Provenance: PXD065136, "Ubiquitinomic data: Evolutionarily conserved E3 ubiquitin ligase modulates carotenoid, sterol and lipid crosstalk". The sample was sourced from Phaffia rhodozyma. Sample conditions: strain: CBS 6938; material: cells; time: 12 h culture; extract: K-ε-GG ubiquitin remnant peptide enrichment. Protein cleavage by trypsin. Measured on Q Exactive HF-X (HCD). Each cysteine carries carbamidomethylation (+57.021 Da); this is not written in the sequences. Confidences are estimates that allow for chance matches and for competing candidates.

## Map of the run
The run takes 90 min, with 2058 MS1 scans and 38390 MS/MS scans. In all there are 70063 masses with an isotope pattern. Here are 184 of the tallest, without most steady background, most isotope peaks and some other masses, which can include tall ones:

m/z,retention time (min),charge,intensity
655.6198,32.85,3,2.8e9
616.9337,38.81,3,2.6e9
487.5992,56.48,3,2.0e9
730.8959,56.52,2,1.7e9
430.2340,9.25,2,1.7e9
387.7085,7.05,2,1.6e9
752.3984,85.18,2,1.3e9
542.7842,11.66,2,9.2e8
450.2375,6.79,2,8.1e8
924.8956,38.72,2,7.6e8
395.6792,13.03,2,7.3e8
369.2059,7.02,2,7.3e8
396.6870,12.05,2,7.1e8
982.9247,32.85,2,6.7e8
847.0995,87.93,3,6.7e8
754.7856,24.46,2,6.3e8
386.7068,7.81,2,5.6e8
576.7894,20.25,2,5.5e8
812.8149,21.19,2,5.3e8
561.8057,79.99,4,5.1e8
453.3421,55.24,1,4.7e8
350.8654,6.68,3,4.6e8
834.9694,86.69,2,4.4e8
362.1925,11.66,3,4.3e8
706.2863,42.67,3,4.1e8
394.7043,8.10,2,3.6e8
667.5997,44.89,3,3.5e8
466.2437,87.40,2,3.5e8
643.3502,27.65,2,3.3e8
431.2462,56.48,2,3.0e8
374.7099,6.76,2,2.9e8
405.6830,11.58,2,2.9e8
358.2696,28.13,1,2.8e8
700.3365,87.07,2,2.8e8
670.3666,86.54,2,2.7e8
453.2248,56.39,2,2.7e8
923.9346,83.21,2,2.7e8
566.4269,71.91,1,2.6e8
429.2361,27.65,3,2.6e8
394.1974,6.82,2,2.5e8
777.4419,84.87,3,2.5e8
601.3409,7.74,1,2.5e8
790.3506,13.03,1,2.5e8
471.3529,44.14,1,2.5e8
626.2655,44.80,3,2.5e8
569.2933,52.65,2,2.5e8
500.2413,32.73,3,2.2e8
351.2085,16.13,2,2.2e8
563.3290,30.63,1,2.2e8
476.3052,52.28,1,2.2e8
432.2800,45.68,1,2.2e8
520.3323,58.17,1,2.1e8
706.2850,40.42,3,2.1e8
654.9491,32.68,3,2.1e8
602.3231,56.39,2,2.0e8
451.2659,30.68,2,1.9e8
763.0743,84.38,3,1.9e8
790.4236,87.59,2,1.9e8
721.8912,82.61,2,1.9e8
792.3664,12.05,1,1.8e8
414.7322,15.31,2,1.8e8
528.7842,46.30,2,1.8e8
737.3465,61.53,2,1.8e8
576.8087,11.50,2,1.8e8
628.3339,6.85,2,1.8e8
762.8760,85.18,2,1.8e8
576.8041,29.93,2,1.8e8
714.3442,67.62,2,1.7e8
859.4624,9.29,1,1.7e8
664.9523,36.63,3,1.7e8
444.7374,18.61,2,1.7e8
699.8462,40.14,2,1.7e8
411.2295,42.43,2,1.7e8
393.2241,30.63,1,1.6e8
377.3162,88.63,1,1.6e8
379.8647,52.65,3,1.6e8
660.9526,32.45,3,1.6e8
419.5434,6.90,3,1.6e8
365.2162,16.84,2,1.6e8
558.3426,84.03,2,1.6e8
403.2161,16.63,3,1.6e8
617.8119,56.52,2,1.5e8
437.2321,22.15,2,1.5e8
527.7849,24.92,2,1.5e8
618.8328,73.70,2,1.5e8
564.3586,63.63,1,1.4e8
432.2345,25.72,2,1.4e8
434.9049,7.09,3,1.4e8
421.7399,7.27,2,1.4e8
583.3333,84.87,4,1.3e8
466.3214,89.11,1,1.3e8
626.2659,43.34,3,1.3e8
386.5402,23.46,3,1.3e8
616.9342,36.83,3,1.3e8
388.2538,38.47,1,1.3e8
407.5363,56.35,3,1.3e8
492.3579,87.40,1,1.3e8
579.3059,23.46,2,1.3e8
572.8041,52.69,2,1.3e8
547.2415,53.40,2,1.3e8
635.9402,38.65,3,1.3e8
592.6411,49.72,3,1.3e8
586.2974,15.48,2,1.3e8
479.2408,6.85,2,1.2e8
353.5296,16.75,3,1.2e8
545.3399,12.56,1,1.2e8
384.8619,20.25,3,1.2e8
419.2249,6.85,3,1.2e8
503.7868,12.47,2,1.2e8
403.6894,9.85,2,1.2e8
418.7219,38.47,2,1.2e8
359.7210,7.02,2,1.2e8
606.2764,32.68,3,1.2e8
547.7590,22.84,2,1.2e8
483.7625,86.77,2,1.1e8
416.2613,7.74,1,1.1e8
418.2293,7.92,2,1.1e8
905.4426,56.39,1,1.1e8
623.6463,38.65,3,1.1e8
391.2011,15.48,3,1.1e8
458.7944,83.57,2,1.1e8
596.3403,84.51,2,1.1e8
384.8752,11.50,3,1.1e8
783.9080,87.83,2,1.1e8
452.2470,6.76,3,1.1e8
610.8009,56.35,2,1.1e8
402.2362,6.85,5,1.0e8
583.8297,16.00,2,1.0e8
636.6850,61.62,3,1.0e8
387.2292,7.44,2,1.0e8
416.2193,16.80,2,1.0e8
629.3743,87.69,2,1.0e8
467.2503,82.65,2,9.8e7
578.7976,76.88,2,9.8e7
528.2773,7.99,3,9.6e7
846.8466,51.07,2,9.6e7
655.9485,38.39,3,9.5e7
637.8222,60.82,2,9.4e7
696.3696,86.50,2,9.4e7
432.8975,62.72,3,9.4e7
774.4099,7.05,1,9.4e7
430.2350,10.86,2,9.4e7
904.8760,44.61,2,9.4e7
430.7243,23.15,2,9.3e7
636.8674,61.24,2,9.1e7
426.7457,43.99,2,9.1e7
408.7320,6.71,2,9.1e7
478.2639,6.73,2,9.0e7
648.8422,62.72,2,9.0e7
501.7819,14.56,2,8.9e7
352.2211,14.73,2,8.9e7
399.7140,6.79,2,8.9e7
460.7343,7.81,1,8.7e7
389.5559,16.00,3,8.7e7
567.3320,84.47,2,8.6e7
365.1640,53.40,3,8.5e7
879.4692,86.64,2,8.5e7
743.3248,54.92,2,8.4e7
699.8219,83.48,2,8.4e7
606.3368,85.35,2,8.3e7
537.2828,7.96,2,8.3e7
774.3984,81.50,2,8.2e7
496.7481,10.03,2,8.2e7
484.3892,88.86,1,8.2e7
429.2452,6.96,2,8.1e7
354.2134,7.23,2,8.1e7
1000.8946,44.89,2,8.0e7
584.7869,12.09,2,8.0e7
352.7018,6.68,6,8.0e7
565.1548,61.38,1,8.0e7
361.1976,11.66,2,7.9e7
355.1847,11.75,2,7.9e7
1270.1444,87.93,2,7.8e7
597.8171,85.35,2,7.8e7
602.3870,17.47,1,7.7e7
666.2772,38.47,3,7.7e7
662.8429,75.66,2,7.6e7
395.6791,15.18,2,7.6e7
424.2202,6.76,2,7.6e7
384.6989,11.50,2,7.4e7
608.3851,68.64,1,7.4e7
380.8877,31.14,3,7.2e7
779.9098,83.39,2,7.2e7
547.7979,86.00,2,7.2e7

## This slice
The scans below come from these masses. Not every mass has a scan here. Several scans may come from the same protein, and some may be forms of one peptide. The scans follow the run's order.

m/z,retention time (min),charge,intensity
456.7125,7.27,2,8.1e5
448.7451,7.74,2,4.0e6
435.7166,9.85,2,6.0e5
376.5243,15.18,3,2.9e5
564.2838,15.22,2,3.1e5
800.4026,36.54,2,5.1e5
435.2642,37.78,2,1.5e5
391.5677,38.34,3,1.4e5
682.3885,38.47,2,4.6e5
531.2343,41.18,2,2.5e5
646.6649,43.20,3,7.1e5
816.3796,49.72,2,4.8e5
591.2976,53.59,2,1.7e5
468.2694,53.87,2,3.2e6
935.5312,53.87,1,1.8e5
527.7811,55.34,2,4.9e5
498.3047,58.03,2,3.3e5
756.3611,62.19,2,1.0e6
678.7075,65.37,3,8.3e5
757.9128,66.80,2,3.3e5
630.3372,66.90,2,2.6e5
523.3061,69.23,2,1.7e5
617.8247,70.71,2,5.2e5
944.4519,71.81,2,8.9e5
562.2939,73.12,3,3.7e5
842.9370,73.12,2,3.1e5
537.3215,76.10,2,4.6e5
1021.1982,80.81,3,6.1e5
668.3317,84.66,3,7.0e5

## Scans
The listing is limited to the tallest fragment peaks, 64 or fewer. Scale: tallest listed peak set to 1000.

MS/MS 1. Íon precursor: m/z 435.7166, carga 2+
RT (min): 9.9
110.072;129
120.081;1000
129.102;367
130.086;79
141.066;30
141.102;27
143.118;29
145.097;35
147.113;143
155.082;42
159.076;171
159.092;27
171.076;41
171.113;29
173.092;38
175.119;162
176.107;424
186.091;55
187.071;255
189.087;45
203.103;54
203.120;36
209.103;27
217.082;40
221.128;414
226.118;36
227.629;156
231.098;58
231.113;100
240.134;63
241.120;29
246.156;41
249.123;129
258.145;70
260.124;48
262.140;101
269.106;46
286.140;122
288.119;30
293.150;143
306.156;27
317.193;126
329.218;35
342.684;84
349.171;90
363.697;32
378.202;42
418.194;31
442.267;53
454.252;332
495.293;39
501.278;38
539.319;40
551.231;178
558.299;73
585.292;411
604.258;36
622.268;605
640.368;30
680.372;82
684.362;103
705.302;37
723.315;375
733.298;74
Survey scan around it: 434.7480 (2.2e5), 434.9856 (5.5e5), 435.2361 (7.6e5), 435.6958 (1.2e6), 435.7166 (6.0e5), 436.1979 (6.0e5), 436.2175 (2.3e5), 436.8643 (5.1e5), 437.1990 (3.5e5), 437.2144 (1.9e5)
Labelled peaks: y(1) 175.119; y(2) 246.156; y(3) 317.193; y(4) 454.252; y(4)^2 227.629; y(5) 585.292; y(5)^2 293.150; y(6) 684.362; y(6)^2 342.684; y(7)^2 378.202; b(2) 187.071; b(3) 286.140; a(2) 159.076; a(3) 258.145; imm(H) 110.072
First choice: DAVMHAAR (confidence 0.99)
From: Proteasome subunit alpha type (A0A0F7SED7, Phaffia rhodozyma)

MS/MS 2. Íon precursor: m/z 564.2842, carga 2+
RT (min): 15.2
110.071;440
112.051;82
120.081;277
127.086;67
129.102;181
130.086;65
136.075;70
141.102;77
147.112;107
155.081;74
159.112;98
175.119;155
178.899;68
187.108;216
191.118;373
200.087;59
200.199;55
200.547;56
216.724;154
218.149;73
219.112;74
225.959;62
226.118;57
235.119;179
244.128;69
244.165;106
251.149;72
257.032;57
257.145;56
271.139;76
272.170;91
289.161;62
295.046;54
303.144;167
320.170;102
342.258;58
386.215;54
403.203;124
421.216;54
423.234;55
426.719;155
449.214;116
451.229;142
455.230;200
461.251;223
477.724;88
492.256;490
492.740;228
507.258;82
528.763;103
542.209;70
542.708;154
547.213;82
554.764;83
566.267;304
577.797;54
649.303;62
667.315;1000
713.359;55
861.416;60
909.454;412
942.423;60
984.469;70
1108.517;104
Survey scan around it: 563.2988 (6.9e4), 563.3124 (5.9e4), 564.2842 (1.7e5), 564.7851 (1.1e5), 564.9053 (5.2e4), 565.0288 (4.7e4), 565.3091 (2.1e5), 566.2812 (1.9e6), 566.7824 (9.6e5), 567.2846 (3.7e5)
Labelled peaks: y(1) 175.119; y(2) 289.161; y(3) 403.203; y(4) 566.267; y(5) 667.315; y(6) 909.454; y(6)^2 455.230; y(7)^2 528.763; b(2) 219.112; b(3) 461.251; y(5)-H2O 649.303; a(2) 191.118; internal K[GG]TY 507.258; imm(F) 120.081; imm(Y) 136.075
First choice: AFK[GG]TYNNR (confidence 0.99)
From: RRM motif-containing protein (A0A0F7SUJ4, Phaffia rhodozyma)

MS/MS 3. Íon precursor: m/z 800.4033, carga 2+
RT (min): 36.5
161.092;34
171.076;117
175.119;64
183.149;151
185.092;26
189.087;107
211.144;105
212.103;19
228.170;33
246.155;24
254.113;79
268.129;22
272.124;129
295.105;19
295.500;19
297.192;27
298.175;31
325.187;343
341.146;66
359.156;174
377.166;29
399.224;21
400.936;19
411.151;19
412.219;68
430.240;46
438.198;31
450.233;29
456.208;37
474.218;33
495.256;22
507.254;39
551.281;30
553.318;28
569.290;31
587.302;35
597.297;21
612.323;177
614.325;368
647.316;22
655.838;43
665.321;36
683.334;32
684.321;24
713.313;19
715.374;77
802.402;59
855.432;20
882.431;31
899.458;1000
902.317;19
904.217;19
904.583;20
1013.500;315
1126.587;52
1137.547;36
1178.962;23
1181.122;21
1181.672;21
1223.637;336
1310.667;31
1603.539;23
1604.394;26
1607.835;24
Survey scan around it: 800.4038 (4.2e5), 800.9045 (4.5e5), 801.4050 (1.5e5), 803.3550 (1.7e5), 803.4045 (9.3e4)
Labelled peaks: y(1) 175.119; y(2) 246.155; y(4) 430.240; y(6) 614.325; y(7) 715.374; y(8) 802.402; y(9) 899.458; y(9)^2 450.233; y(10) 1013.500; y(10)^2 507.254; y(11) 1126.587; y(12) 1223.637; y(12)^2 612.323; y(13) 1310.667; y(13)^2 655.838; b(2) 189.087; b(4) 377.166; b(5) 474.218; b(6) 587.302; y(6)-NH3 597.297; y(9)-NH3 882.431; b(2)-H2O 171.076; b(3)-H2O 272.124; b(4)-H2O 359.156; b(5)-H2O 456.208; b(6)-H2O 569.290; b(7)-H2O 683.334; b(7)-NH3 684.321; a(2) 161.092; internal PI-CO 183.149; internal SP 185.092; internal PI 211.144; internal NP 212.103; internal SPI 298.175; internal PIN 325.187; internal TSPI 399.224; internal SPIN 412.219
First choice: STTSPINPSTPSPSAR (confidence 0.99)
From: Ubiquinone biosynthesis O-methyltransferase, mitochondrial (COQ3, A0A0F7SQX3, Phaffia rhodozyma)

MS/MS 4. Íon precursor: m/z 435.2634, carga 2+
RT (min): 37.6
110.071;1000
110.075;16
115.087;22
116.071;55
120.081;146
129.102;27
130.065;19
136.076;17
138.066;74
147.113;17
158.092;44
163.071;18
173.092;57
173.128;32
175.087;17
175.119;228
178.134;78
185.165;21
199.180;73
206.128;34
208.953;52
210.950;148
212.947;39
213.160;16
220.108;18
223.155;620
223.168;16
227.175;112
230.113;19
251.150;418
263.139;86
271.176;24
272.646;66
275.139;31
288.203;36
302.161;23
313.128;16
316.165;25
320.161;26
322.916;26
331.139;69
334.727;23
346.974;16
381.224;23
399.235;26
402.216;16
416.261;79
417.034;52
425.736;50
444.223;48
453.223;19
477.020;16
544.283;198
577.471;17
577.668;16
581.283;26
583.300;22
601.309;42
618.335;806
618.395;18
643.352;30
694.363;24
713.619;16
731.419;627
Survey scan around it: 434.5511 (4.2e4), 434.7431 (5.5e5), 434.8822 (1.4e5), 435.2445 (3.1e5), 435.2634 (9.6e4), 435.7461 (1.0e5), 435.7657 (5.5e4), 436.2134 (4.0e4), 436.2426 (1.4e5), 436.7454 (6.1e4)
Labelled peaks: y(1) 175.119; y(5) 544.283; y(5)^2 272.646; y(6) 643.352; b(2) 227.175; y(1)-NH3 158.092; a(2) 199.180
First choice: LLVPGTNR (confidence 0.30); else other (confidence 0.70)
From: Proteasome subunit alpha type (A0A0F7SED7, Phaffia rhodozyma), if the peptide is right

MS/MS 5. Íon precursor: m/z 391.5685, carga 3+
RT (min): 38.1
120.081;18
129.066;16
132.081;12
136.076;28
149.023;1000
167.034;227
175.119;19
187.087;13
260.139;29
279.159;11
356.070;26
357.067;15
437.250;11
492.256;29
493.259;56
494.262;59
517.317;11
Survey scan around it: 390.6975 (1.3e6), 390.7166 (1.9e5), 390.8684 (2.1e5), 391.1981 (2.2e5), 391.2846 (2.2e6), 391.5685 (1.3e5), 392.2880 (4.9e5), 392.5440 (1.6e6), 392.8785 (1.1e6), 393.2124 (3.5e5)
Labelled peaks: nothing assigned
First choice: TKDGVILAVEK (confidence 0.60); else other (confidence 0.40)
From: Proteasome subunit alpha type (A0A0F7SED7, Phaffia rhodozyma), if the peptide is right

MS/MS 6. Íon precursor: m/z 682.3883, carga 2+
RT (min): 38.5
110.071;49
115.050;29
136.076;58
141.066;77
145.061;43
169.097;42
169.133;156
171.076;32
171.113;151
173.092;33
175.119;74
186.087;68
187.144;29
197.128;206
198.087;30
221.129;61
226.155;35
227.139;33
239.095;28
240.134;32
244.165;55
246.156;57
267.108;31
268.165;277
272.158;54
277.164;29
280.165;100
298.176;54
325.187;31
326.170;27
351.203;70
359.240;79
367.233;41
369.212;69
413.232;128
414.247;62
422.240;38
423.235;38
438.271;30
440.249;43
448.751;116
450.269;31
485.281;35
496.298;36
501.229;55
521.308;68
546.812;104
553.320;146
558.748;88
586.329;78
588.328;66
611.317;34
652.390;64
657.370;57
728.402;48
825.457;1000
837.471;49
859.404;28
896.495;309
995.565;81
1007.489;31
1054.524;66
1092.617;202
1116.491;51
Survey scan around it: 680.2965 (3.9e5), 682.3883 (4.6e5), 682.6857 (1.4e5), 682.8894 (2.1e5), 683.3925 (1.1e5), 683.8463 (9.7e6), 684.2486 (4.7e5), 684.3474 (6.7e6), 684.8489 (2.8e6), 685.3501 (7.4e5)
Labelled peaks: y(1) 175.119; y(2) 246.156; y(4) 414.247; y(5) 485.281; y(6) 586.329; y(7) 657.370; y(8) 728.402; y(9) 825.457; y(9)^2 413.232; y(10) 896.495; y(10)^2 448.751; y(11) 995.565; y(12) 1092.617; y(12)^2 546.812; b(2) 171.113; b(3) 272.158; b(4) 369.212; y(13)-H2O^2 588.328; b(4)-H2O 351.203; b(5)-H2O 450.269; b(6)-H2O 521.308; a(3) 244.165; internal AP 169.097; internal PV-CO 169.133; internal AT 173.092; internal PV 197.128; internal APA 240.134; internal PVA 268.165; internal TPV-H2O 280.165; internal TPV 298.176
First choice: VATPVAPAATAPAAR (confidence 0.99)
From: RRM motif-containing protein (A0A0F7SUJ4, Phaffia rhodozyma)

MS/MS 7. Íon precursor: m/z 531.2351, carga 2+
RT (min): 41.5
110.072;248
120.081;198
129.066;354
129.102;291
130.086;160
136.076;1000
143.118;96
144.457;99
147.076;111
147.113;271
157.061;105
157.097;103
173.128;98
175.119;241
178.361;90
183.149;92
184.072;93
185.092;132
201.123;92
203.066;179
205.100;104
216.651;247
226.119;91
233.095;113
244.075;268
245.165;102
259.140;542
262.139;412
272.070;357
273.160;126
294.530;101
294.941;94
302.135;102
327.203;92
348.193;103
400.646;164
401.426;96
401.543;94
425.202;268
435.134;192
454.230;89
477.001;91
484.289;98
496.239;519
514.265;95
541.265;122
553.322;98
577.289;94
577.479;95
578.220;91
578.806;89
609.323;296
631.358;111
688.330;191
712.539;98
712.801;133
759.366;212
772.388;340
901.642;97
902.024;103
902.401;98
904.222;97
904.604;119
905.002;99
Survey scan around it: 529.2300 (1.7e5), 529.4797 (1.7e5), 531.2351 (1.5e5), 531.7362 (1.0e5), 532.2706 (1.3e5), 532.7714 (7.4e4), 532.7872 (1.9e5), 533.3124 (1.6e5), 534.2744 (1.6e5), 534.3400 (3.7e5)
Labelled peaks: y(1) 147.113; y(2) 262.139; y(3) 425.202; y(4) 496.239; y(5) 609.323; y(6) 772.388; y(1)-H2O 129.102; y(1)-NH3 130.086; b(2)-H2O 272.070; b(3)-H2O 435.134; internal YLA 348.193; imm(Y) 136.076
First choice: ECYLAYDK (confidence 0.99)
From: RRM motif-containing protein (A0A0F7SUJ4, Phaffia rhodozyma)

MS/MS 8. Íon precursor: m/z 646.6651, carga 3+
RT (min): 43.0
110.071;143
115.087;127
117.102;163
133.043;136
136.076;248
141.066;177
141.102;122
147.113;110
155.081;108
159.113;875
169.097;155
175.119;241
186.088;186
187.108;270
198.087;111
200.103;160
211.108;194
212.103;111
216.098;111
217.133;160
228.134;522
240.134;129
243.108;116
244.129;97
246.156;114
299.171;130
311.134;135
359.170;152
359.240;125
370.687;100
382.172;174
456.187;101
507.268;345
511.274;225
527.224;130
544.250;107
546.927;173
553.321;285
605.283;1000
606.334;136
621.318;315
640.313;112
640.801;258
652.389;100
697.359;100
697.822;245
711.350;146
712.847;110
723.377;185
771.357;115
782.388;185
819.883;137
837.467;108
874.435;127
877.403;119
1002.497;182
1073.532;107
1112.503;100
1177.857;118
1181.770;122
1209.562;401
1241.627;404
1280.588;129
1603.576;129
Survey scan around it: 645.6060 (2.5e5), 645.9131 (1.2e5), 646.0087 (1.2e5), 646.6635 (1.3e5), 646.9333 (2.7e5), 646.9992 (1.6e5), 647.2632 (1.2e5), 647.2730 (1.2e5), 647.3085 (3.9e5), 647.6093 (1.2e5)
Labelled peaks: y(1) 147.113; y(3)^2 159.113; y(8) 874.435; y(10) 1002.497; y(11) 1073.532; y(13) 1241.627; y(13)^2 621.318; b(2) 228.134; b(3) 299.171; b(8) 697.359; b(2)-NH3 211.108; internal GAA 200.103; internal AAP 240.134; imm(H) 110.071
First choice: VQAQGAAAPAAGADASFHAVK (confidence 0.90)
From: RRM motif-containing protein (A0A0F7SUJ4, Phaffia rhodozyma)
Apparently also in the isolation window: SVGGPFNAPSDQAAEHAQR/3 at m/z 646.97, with y(1) 175.119; b(2) 187.108; b(3) 244.129; y(4) 511.274; y(5) 640.313; y(6) 711.350; y(7) 782.388; y(10) 1112.503; y(11) 1209.562; y(12) 1280.588

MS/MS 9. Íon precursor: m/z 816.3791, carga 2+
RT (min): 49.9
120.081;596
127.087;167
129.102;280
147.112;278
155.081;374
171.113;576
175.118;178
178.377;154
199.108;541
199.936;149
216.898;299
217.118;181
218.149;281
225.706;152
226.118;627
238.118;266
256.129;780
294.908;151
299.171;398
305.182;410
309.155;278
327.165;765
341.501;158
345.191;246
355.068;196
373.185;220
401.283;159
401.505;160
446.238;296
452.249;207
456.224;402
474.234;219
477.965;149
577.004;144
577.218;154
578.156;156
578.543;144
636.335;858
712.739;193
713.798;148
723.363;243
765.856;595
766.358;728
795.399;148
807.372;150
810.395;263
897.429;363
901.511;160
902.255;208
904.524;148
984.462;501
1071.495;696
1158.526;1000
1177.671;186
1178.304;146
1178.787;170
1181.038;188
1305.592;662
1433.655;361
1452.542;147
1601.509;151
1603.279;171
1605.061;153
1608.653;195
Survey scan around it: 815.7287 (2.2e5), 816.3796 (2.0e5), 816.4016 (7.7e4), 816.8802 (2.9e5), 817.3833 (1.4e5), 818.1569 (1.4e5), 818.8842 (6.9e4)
Labelled peaks: y(1) 147.112; y(2) 218.149; y(3) 305.182; y(4) 452.249; y(6) 636.335; y(7) 723.363; y(8) 810.395; y(9) 897.429; y(10) 984.462; y(11) 1071.495; y(12) 1158.526; y(13) 1305.592; y(15) 1433.655; y(16)^2 765.856; b(2) 199.108; b(3) 256.129; b(4) 327.165; b(5) 474.234; y(1)-H2O 129.102; b(3)-H2O 238.118; b(4)-H2O 309.155; b(5)-H2O 456.224; a(2) 171.113; a(4) 299.171; a(5) 446.238; precursor-H2O^2 807.372; internal PG-CO 127.087; internal PG 155.081; internal PGA 226.118; internal PGAF 373.185; imm(F) 120.081; y(16)^2+i 766.358
First choice: TPGAFSSSSSSPSFSAK (confidence 0.99)
From: Lysophospholipase NTE1 (A0A0F7SQ41, Phaffia rhodozyma)

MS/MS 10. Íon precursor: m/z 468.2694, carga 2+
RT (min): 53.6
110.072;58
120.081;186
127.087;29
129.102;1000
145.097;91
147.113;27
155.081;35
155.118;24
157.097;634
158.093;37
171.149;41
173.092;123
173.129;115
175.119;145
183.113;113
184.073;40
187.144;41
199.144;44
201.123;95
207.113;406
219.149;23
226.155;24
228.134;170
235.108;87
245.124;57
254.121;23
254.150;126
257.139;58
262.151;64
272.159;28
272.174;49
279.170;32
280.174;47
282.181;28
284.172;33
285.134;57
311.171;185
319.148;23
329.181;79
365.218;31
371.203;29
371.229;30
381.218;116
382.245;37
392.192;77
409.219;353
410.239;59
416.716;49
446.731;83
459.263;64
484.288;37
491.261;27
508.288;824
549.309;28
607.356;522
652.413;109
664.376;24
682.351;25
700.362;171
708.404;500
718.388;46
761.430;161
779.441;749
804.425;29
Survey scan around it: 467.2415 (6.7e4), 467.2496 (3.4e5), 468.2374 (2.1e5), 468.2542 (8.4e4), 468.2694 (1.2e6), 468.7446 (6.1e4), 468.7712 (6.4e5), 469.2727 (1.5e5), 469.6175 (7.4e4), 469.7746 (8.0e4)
Labelled peaks: y(1) 175.119; y(2) 262.151; y(3) 409.219; y(4) 508.288; y(5) 607.356; y(6) 708.404; y(7) 779.441; b(2) 157.097; b(3) 228.134; b(4) 329.181; y(1)-NH3 158.093; y(2)-NH3 245.124; y(3)-NH3 392.192; y(4)-NH3 491.261; y(7)-H2O^2 381.218; b(4)-H2O 311.171; b(5)-H2O 410.239; a(2) 129.102; precursor-H2O^2 459.263; internal AT-CO 145.097; internal AT-H2O 155.081; internal VV-CO 171.149; internal AT 173.092; internal TV-CO 173.129; internal TV-H2O 183.113; internal VV 199.144; internal TV 201.123; internal FS-CO 207.113; internal FS 235.108; internal VAT-H2O 254.150; internal VAT 272.159; internal VATV 371.229; imm(F) 120.081
First choice: GVATVVFSR (confidence 0.99)
From: RRM motif-containing protein (A0A0F7SUJ4, Phaffia rhodozyma)

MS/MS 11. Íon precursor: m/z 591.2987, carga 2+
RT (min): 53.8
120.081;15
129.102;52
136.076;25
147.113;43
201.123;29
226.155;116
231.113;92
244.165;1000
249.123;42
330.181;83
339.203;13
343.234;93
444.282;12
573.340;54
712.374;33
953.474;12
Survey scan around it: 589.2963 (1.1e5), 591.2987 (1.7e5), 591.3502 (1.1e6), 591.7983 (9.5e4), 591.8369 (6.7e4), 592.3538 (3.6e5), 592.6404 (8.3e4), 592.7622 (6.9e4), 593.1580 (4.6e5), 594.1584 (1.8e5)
Labelled peaks: y(1) 147.113; y(8) 953.474; y(1)-H2O 129.102; y(3)-H2O 343.234; y(4)-H2O 444.282; a(2) 201.123; imm(Y) 136.076
First choice: DIYCAPTTLK (confidence 0.60); else other (confidence 0.40)
From: Proteasome subunit alpha type (A0A0F7SED7, Phaffia rhodozyma), if the peptide is right

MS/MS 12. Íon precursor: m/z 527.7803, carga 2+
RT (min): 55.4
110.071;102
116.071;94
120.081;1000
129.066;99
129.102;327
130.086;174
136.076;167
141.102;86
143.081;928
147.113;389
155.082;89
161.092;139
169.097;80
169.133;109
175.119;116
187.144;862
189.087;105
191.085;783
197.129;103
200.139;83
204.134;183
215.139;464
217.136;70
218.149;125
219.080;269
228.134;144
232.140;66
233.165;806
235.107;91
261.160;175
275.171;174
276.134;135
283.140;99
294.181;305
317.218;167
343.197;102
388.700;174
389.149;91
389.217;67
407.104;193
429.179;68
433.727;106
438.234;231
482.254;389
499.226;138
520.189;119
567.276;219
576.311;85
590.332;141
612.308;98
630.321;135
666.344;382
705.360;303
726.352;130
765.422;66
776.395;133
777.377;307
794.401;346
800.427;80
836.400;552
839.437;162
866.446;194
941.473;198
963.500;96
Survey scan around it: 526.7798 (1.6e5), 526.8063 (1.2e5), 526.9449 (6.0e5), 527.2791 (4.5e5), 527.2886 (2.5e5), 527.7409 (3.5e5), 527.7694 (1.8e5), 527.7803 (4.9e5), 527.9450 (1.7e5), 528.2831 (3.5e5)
Labelled peaks: y(1) 147.113; y(2) 204.134; y(3) 275.171; y(4) 438.234; y(5) 567.276; y(6) 666.344; y(7) 794.401; y(8) 941.473; b(2) 261.160; b(3) 389.217; y(1)-H2O 129.102; y(1)-NH3 130.086; y(7)-H2O 776.395; y(7)-NH3 777.377; y(7)-H2O^2 388.700; a(2) 233.165; imm(F) 120.081; imm(Y) 136.076
First choice: IFQVEYAGK (confidence 0.99)
From: Proteasome subunit alpha type (A0A0F7SED7, Phaffia rhodozyma)
Apparently also in the isolation window: SMMDCIVAK/2 at m/z 527.74, with y(2) 218.149; b(2) 219.080; y(3) 317.218; y(5) 590.332; y(6) 705.360; y(7) 836.400

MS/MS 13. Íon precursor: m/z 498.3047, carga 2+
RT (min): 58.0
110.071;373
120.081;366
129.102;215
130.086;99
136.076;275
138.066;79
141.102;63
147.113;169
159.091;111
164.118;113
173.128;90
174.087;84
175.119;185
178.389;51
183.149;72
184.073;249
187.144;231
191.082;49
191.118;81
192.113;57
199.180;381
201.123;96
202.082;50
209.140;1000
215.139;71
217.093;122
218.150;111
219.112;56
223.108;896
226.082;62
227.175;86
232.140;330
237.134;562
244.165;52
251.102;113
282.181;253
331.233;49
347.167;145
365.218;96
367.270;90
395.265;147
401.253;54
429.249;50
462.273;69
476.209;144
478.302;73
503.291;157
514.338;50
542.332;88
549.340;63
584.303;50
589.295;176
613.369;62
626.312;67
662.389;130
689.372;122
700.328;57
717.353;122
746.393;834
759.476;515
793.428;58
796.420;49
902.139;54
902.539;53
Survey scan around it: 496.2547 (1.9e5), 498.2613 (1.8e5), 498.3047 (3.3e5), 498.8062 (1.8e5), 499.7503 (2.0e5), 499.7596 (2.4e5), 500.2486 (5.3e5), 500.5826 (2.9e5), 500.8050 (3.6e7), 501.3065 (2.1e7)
Labelled peaks: y(1) 147.113; y(2) 218.150; y(3) 365.218; y(4) 478.302; y(5) 549.340; y(7) 759.476; b(2) 237.134; y(1)-H2O 129.102; y(1)-NH3 130.086; y(2)-NH3 201.123; a(2) 209.140; internal PIA 282.181; internal PIAI 395.265; internal PIAIF 542.332; internal PIAIFA 613.369; imm(H) 110.071; imm(F) 120.081
First choice: HVPIAIFAK (confidence 0.99)
From: Lysophospholipase NTE1 (A0A0F7SQ41, Phaffia rhodozyma)

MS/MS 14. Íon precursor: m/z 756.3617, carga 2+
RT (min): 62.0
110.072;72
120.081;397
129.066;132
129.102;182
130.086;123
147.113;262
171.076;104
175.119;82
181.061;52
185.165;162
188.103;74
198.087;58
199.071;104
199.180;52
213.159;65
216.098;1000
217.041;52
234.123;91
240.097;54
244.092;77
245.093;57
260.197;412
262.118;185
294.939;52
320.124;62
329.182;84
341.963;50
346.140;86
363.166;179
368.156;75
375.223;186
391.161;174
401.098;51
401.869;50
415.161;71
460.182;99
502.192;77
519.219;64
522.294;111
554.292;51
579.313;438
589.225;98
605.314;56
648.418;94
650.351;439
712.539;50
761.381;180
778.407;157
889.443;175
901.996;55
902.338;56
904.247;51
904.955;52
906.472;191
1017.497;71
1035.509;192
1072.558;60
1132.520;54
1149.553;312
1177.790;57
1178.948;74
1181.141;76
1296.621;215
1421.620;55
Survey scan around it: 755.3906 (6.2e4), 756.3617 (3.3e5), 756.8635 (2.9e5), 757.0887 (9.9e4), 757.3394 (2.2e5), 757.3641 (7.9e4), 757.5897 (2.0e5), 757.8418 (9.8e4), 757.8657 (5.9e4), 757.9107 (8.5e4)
Labelled peaks: y(1) 147.113; y(2) 260.197; y(3) 375.223; y(4) 522.294; y(5) 579.313; y(6) 650.351; y(7) 778.407; y(8) 906.472; y(9) 1035.509; y(10) 1149.553; y(11) 1296.621; b(2) 216.098; b(3) 363.166; y(1)-H2O 129.102; y(1)-NH3 130.086; y(7)-NH3 761.381; y(8)-NH3 889.443; y(9)-H2O 1017.497; y(10)-NH3 1132.520; b(2)-H2O 198.087; b(2)-NH3 199.071; b(3)-NH3 346.140; b(4)-NH3 460.182; b(5)-NH3 589.225; a(2) 188.103; internal AG 129.066; internal NF-CO 234.123; internal NE 244.092; internal NF 262.118; internal GFD 320.124; internal FNE 391.161; internal FNEQ 519.219; imm(F) 120.081
First choice: TNFNEQQAGFDLK (confidence 0.99)
From: Predicted membrane protein (A0A0F7SJ10, Phaffia rhodozyma)

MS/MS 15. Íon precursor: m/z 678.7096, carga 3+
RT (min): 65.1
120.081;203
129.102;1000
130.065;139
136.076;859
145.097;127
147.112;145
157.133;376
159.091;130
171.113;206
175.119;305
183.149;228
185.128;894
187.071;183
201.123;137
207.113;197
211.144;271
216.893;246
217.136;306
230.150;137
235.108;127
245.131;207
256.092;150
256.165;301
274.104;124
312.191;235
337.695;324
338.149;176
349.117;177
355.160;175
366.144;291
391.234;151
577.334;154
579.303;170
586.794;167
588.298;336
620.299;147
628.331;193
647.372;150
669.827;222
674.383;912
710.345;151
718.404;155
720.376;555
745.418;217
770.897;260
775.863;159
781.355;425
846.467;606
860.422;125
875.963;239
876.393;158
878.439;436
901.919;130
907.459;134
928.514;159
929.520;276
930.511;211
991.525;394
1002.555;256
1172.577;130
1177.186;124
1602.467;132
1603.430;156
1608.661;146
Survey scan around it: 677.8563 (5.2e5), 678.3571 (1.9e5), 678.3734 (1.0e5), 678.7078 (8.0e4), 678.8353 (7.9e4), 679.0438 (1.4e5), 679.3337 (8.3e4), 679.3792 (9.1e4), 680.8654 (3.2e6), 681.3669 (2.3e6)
Labelled peaks: y(1) 175.119; y(9) 876.393; y(12) 1172.577; y(12)^2 586.794; y(15)^2 720.376; y(16)^2 770.897; y(18)^2 875.963; b(2) 185.128; b(20)^2 930.511; a(2) 157.133
First choice: LAVPITPVAPAKPGSMNAGSR (confidence 0.90)
From: Predicted membrane protein (A0A0F7SJ10, Phaffia rhodozyma)

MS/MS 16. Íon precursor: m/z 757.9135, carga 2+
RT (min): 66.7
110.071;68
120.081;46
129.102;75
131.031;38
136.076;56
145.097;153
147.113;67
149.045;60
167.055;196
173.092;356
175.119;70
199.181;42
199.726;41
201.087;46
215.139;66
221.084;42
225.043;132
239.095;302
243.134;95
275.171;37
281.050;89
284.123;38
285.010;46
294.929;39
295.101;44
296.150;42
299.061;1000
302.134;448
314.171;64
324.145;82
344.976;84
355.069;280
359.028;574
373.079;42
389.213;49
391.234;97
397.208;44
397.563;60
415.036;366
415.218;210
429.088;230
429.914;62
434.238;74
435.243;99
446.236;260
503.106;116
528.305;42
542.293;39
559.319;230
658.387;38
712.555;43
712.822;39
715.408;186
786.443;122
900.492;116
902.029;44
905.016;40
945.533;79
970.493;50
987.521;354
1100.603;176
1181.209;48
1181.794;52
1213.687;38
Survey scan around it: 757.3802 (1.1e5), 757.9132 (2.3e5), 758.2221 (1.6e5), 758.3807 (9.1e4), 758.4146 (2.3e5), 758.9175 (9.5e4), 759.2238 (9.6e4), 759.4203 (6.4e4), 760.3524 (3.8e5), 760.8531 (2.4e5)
Labelled peaks: y(1) 147.113; y(2) 275.171; y(3) 389.213; y(4) 446.236; y(5) 559.319; y(6) 658.387; y(7) 715.408; y(8) 786.443; y(9) 900.492; y(10) 987.521; y(11) 1100.603; y(12) 1213.687; b(2) 173.092; b(3) 302.134; b(4) 415.218; b(5) 528.305; y(1)-H2O 129.102; y(5)-NH3 542.293; y(10)-NH3 970.493; b(3)-H2O 284.123; b(4)-H2O 397.208; a(2) 145.097; internal AEL 314.171
First choice: TAELLSNAGVLGNQK (confidence 0.99)
From: AAA-type ATPase (A0A0F7SL42, Phaffia rhodozyma)

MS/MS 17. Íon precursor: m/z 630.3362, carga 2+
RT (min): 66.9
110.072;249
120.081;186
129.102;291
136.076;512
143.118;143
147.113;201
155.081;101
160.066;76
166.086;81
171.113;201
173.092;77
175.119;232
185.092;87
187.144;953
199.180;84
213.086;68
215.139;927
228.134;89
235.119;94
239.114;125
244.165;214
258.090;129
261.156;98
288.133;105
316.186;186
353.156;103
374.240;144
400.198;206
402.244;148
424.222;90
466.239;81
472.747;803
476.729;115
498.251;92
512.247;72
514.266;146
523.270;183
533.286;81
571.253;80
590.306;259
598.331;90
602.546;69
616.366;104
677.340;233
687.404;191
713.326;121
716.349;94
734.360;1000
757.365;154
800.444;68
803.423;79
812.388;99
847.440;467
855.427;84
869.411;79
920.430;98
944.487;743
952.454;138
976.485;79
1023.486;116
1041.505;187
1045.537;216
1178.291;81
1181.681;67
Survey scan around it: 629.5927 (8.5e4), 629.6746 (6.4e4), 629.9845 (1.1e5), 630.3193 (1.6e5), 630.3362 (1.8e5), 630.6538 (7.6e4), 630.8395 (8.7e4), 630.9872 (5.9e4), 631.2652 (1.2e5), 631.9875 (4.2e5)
Labelled peaks: y(1) 147.113; y(3) 261.156; y(4) 374.240; y(6) 616.366; y(7) 687.404; y(8) 847.440; y(8)^2 424.222; y(9) 944.487; y(9)^2 472.747; y(10) 1045.537; y(10)^2 523.270; b(2) 215.139; b(3) 316.186; y(1)-H2O 129.102; y(10)-H2O^2 514.266; a(2) 187.144; internal LG-CO 143.118; internal LG 171.113; internal LGG 228.134; internal PC 258.090; internal PCALE 571.253
First choice: TLTPCALELGGK (confidence 0.99)
From: Aldehyde dehydrogenase (A0A0F7SIC0, Phaffia rhodozyma)
Apparently also in the isolation window: YVHPSEVGTAIGSGMGGIR/3 at m/z 629.99, with y(1) 175.119; b(3) 400.198; y(4) 402.244; y(5) 533.286; y(6) 590.306; y(7) 677.340; b(6) 713.326; y(8) 734.360; b(7) 812.388; b(8) 869.411; b(10) 1041.505

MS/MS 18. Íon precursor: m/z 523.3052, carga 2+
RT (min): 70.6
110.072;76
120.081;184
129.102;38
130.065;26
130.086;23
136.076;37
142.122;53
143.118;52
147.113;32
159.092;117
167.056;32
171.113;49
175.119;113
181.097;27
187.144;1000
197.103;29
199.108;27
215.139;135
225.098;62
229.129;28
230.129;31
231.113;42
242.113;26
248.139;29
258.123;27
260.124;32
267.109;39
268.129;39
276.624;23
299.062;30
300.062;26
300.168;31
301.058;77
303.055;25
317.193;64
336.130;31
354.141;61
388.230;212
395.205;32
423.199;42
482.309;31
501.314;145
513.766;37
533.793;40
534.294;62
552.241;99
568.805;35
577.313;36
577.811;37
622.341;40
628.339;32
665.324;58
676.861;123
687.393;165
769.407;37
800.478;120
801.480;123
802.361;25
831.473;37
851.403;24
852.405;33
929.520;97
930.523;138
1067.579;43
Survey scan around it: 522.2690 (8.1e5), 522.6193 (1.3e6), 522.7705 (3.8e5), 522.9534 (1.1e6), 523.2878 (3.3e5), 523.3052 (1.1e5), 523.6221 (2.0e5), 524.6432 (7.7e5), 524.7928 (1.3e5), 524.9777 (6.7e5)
Labelled peaks: y(1) 175.119; y(4) 482.309; y(7) 831.473; b(2) 215.139; a(2) 187.144; imm(F) 120.081
First choice: TITTFPPLR (confidence 0.80); else other (confidence 0.20)
From: Cdc4 and related F-box and WD-40 proteins (A0A0F7SV92, Phaffia rhodozyma), if the peptide is right

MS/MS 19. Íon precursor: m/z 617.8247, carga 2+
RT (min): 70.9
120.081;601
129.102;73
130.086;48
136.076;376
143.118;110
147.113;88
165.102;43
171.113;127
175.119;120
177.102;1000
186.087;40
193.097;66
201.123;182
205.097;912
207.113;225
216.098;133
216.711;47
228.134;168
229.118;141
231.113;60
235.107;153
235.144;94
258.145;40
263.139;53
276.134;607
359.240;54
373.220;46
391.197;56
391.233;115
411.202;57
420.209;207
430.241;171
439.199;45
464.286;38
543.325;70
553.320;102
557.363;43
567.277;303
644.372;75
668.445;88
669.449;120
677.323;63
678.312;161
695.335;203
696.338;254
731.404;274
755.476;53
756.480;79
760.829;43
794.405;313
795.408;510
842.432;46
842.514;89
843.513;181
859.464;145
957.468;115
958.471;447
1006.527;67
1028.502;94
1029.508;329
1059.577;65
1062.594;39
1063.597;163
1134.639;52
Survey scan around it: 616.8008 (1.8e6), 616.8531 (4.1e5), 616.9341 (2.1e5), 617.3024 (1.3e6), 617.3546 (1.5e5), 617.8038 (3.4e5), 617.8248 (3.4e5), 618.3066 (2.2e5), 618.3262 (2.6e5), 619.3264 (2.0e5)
Labelled peaks: y(1) 175.119; y(3) 373.220; y(4) 430.241; y(5) 543.325; y(6) 644.372; y(7) 731.404; y(8) 859.464; y(9) 1006.527; b(2) 229.118; y(8)-NH3 842.432; a(2) 201.123; imm(F) 120.081
First choice: DLFQSTIGPTR (confidence 0.99)
From: RRM motif-containing protein (A0A0F7SUJ4, Phaffia rhodozyma)
Apparently also in the isolation window: GFAYVQFGSEK/2 at m/z 616.80, with y(1) 147.113; b(2) 205.097; b(3) 276.134; y(4) 420.209; b(4) 439.199; y(5) 567.277; y(6) 695.335; y(7) 794.405; y(8) 957.468; y(9) 1028.502

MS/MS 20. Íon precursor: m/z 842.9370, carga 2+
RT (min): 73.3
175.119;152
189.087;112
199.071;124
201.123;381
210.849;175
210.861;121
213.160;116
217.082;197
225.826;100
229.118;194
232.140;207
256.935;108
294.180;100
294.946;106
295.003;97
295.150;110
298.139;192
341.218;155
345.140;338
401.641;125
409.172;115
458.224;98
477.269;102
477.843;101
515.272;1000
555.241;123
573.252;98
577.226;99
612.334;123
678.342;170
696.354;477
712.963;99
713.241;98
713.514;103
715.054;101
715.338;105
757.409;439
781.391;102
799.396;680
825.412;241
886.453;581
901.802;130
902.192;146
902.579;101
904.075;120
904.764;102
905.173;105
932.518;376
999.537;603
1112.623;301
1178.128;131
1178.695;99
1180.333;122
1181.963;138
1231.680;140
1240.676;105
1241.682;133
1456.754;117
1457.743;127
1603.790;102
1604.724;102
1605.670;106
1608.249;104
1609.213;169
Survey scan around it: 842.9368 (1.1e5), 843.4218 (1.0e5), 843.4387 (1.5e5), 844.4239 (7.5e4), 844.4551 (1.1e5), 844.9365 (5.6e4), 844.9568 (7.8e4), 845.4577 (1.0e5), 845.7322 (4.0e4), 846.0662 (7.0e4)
Labelled peaks: y(1) 175.119; y(2) 232.140; y(4) 515.272; y(5) 757.409; y(6) 886.453; y(7) 999.537; y(8) 1112.623; y(9) 1240.676; y(11) 1456.754; b(2) 229.118; b(5) 573.252; y(9)-NH3^2 612.334; b(3)-H2O 298.139; b(5)-H2O 555.241; a(2) 201.123; internal SEQ 345.140; internal SEQL 458.224; y(9)+i 1241.682
First choice: EVSEQLLEK[GG]PWGR (confidence 0.99)
From: Aldehyde dehydrogenase (A0A0F7SIC0, Phaffia rhodozyma)

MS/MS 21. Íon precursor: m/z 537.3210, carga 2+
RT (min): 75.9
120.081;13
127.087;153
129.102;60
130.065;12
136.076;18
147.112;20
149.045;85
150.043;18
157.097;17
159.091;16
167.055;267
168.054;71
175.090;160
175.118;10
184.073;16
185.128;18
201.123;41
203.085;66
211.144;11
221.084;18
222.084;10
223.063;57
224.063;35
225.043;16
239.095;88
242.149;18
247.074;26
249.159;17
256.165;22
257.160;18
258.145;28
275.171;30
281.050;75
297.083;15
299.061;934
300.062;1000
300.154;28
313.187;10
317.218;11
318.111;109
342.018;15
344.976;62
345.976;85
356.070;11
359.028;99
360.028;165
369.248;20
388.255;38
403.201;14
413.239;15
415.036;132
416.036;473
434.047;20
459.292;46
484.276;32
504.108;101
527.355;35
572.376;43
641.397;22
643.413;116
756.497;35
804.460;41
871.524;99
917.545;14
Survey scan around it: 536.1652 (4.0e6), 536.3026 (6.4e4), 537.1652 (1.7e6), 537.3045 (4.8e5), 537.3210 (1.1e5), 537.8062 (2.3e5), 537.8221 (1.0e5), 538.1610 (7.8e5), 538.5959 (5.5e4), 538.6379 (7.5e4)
Labelled peaks: y(1) 147.112; y(3) 317.218; y(5) 527.355; y(6) 641.397; y(7) 804.460; y(8) 917.545; b(2) 157.097; a(2) 129.102; imm(Y) 136.076
First choice: GVIYNPLIGK (confidence 0.90)
From: Ubiquinone biosynthesis O-methyltransferase, mitochondrial (COQ3, A0A0F7SQX3, Phaffia rhodozyma)
Apparently also in the isolation window: AMDIALALQK/2 at m/z 537.30, with b(2) 203.085; y(2) 275.171; b(3) 318.111; y(3) 388.255; y(4) 459.292; y(5) 572.376; y(6) 643.413; y(7) 756.497; y(8) 871.524

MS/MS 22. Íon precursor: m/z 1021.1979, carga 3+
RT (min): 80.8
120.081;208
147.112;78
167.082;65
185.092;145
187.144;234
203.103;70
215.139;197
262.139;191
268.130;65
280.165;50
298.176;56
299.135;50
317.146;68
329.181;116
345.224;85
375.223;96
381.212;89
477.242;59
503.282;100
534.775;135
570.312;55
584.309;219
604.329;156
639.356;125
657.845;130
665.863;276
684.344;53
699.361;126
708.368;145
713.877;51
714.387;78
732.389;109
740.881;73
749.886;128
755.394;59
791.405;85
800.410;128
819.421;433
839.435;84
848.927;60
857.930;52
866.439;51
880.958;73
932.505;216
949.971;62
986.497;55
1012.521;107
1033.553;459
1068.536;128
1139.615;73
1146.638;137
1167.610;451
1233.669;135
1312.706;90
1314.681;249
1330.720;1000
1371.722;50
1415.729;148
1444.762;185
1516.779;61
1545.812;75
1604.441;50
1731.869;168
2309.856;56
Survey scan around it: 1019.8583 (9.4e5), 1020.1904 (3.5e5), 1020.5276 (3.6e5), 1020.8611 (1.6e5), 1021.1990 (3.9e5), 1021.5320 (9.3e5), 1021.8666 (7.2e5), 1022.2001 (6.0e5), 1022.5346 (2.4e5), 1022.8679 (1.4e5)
Labelled peaks: y(1) 147.112; y(2) 262.139; y(3) 375.223; y(4) 503.282; y(5) 604.329; y(6) 732.389; y(7) 819.421; y(8) 932.505; y(9) 1033.553; y(10) 1146.638; y(11) 1233.669; y(12) 1330.720; y(12)^2 665.863; y(13) 1444.762; y(14) 1545.812; b(2) 215.139; b(3) 329.181; b(6) 639.356; b(11) 1068.536; b(11)^2 534.775; b(12) 1167.610; b(12)^2 584.309; b(13) 1314.681; b(13)^2 657.845; b(14) 1415.729; b(14)^2 708.368; b(15) 1516.779; b(17) 1731.869; b(17)^2 866.439; y(12)-H2O 1312.706; y(13)-H2O^2 713.877; b(14)-H2O^2 699.361; b(15)-H2O^2 749.886; b(16)-H2O^2 800.410; b(17)-NH3^2 857.930; b(19)-NH3^2 949.971; a(2) 187.144; a(12) 1139.615; internal PS-H2O 167.082; internal PS 185.092; internal TT 203.103; internal PSL-H2O 280.165; internal PSL 298.176; internal NPS 299.135; internal TTN 317.146; imm(F) 120.081
First choice: TLNPGRPSSSAVFTTTNPSLTLSQTQIDK (confidence 0.99)
From: Predicted membrane protein (A0A0F7SJ10, Phaffia rhodozyma)

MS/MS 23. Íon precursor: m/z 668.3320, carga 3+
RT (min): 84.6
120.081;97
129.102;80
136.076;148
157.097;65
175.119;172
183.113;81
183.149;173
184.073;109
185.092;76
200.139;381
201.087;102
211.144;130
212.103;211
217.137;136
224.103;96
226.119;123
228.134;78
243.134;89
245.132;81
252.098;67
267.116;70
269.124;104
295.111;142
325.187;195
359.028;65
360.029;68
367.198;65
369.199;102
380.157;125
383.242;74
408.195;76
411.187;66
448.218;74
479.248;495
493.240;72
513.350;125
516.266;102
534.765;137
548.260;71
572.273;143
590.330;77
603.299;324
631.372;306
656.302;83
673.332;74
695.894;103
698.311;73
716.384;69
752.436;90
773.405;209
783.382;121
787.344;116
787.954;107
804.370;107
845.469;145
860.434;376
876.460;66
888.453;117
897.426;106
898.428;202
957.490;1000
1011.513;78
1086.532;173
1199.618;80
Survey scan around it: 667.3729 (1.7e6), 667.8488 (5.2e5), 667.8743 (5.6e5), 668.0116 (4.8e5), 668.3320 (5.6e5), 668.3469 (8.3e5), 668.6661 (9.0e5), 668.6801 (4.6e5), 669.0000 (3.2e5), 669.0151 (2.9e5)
Labelled peaks: y(1) 175.119; y(3) 369.199; y(4) 516.266; y(5) 603.299; y(6) 716.384; y(7) 773.405; y(8) 860.434; y(9) 957.490; y(9)^2 479.248; y(10) 1086.532; y(11) 1199.618; b(3) 269.124; b(6) 673.332; b(7) 804.370; y(10)-H2O^2 534.765; b(3)-NH3 252.098; b(4)-NH3 380.157; b(5)-NH3 493.240; b(6)-NH3 656.302; b(7)-NH3 787.344; internal PS-CO 157.097; internal PS 185.092; internal MI-CO 217.137; internal PQ 226.119; internal IE 243.134; internal MI 245.132; internal YM-CO 267.116; internal YM 295.111; internal LYM 408.195; imm(F) 120.081; imm(Y) 136.076
First choice: NGPQLYMIEPSGLSFGHR (confidence 0.98)
From: Proteasome subunit alpha type (A0A0F7SED7, Phaffia rhodozyma)

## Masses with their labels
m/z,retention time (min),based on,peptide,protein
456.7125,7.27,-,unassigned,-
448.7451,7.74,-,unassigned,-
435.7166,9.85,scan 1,DAVMHAAR,Proteasome subunit alpha type (A0A0F7SED7)
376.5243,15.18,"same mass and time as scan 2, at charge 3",AFK[GG]TYNNR,RRM motif-containing protein (A0A0F7SUJ4)
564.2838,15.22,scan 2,AFK[GG]TYNNR,RRM motif-containing protein (A0A0F7SUJ4)
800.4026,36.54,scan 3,STTSPINPSTPSPSAR,COQ3
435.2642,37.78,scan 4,LLVPGTNR (only a guess),"Proteasome subunit alpha type (A0A0F7SED7), if the peptide is right"
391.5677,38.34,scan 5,TKDGVILAVEK (uncertain),"Proteasome subunit alpha type (A0A0F7SED7), if the peptide is right"
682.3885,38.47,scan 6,VATPVAPAATAPAAR,RRM motif-containing protein (A0A0F7SUJ4)
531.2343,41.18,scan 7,ECYLAYDK,RRM motif-containing protein (A0A0F7SUJ4)
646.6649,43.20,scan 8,VQAQGAAAPAAGADASFHAVK,RRM motif-containing protein (A0A0F7SUJ4)
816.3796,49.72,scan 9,TPGAFSSSSSSPSFSAK,Lysophospholipase NTE1 (A0A0F7SQ41)
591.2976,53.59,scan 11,DIYCAPTTLK (uncertain),"Proteasome subunit alpha type (A0A0F7SED7), if the peptide is right"
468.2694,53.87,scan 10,GVATVVFSR,RRM motif-containing protein (A0A0F7SUJ4)
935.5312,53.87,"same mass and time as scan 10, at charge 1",GVATVVFSR,RRM motif-containing protein (A0A0F7SUJ4)
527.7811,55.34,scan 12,IFQVEYAGK,Proteasome subunit alpha type (A0A0F7SED7)
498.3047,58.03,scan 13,HVPIAIFAK,Lysophospholipase NTE1 (A0A0F7SQ41)
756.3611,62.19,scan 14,TNFNEQQAGFDLK,Predicted membrane protein (A0A0F7SJ10)
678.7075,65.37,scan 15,LAVPITPVAPAKPGSMNAGSR,Predicted membrane protein (A0A0F7SJ10)
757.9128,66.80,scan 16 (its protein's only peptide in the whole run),TAELLSNAGVLGNQK,AAA-type ATPase (A0A0F7SL42) (rests on one peptide)
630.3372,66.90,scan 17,TLTPCALELGGK,Aldehyde dehydrogenase (A0A0F7SIC0)
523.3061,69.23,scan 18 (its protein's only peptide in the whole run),TITTFPPLR (uncertain),"Cdc4 and related F-box and WD-40 proteins (A0A0F7SV92), if the peptide is right (rests on one peptide)"
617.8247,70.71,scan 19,DLFQSTIGPTR,RRM motif-containing protein (A0A0F7SUJ4)
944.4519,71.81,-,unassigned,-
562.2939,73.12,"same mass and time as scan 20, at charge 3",EVSEQLLEK[GG]PWGR,Aldehyde dehydrogenase (A0A0F7SIC0)
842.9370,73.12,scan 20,EVSEQLLEK[GG]PWGR,Aldehyde dehydrogenase (A0A0F7SIC0)
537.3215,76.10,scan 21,GVIYNPLIGK,COQ3
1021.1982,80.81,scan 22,TLNPGRPSSSAVFTTTNPSLTLSQTQIDK,Predicted membrane protein (A0A0F7SJ10)
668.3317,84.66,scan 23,NGPQLYMIEPSGLSFGHR,Proteasome subunit alpha type (A0A0F7SED7)

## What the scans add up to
- Scans 1, 12 and 23: 3 peptides of Proteasome subunit alpha type (A0A0F7SED7, Phaffia rhodozyma). These scans cover residues 21-29, 144-161 and 188-195 of its 249 residues. Scans 4, 5 and 11 may belong here too.
- Scans 2, 6, 7, 8, 10 and 19: 6 peptides of RRM motif-containing protein (A0A0F7SUJ4, Phaffia rhodozyma). These scans cover residues 69-89, 106-124, 130-138, 145-152 and 178-192 of its 246 residues.
- Scans 3 and 21: 2 peptides of Ubiquinone biosynthesis O-methyltransferase, mitochondrial (COQ3, A0A0F7SQX3, Phaffia rhodozyma). These scans cover residues 29-44 and 271-280 of its 307 residues.
- Scans 9 and 13: 2 peptides of Lysophospholipase NTE1 (A0A0F7SQ41, Phaffia rhodozyma). These scans cover residues 550-566 and 1105-1113 of its 1627 residues.
- Scans 14, 15 and 22: 3 peptides of Predicted membrane protein (A0A0F7SJ10, Phaffia rhodozyma). These scans cover residues 174-186 and 225-274 of its 282 residues.
- Scans 17 and 20: 2 peptides of Aldehyde dehydrogenase (A0A0F7SIC0, Phaffia rhodozyma). These scans cover residues 179-191 and 211-222 of its 516 residues.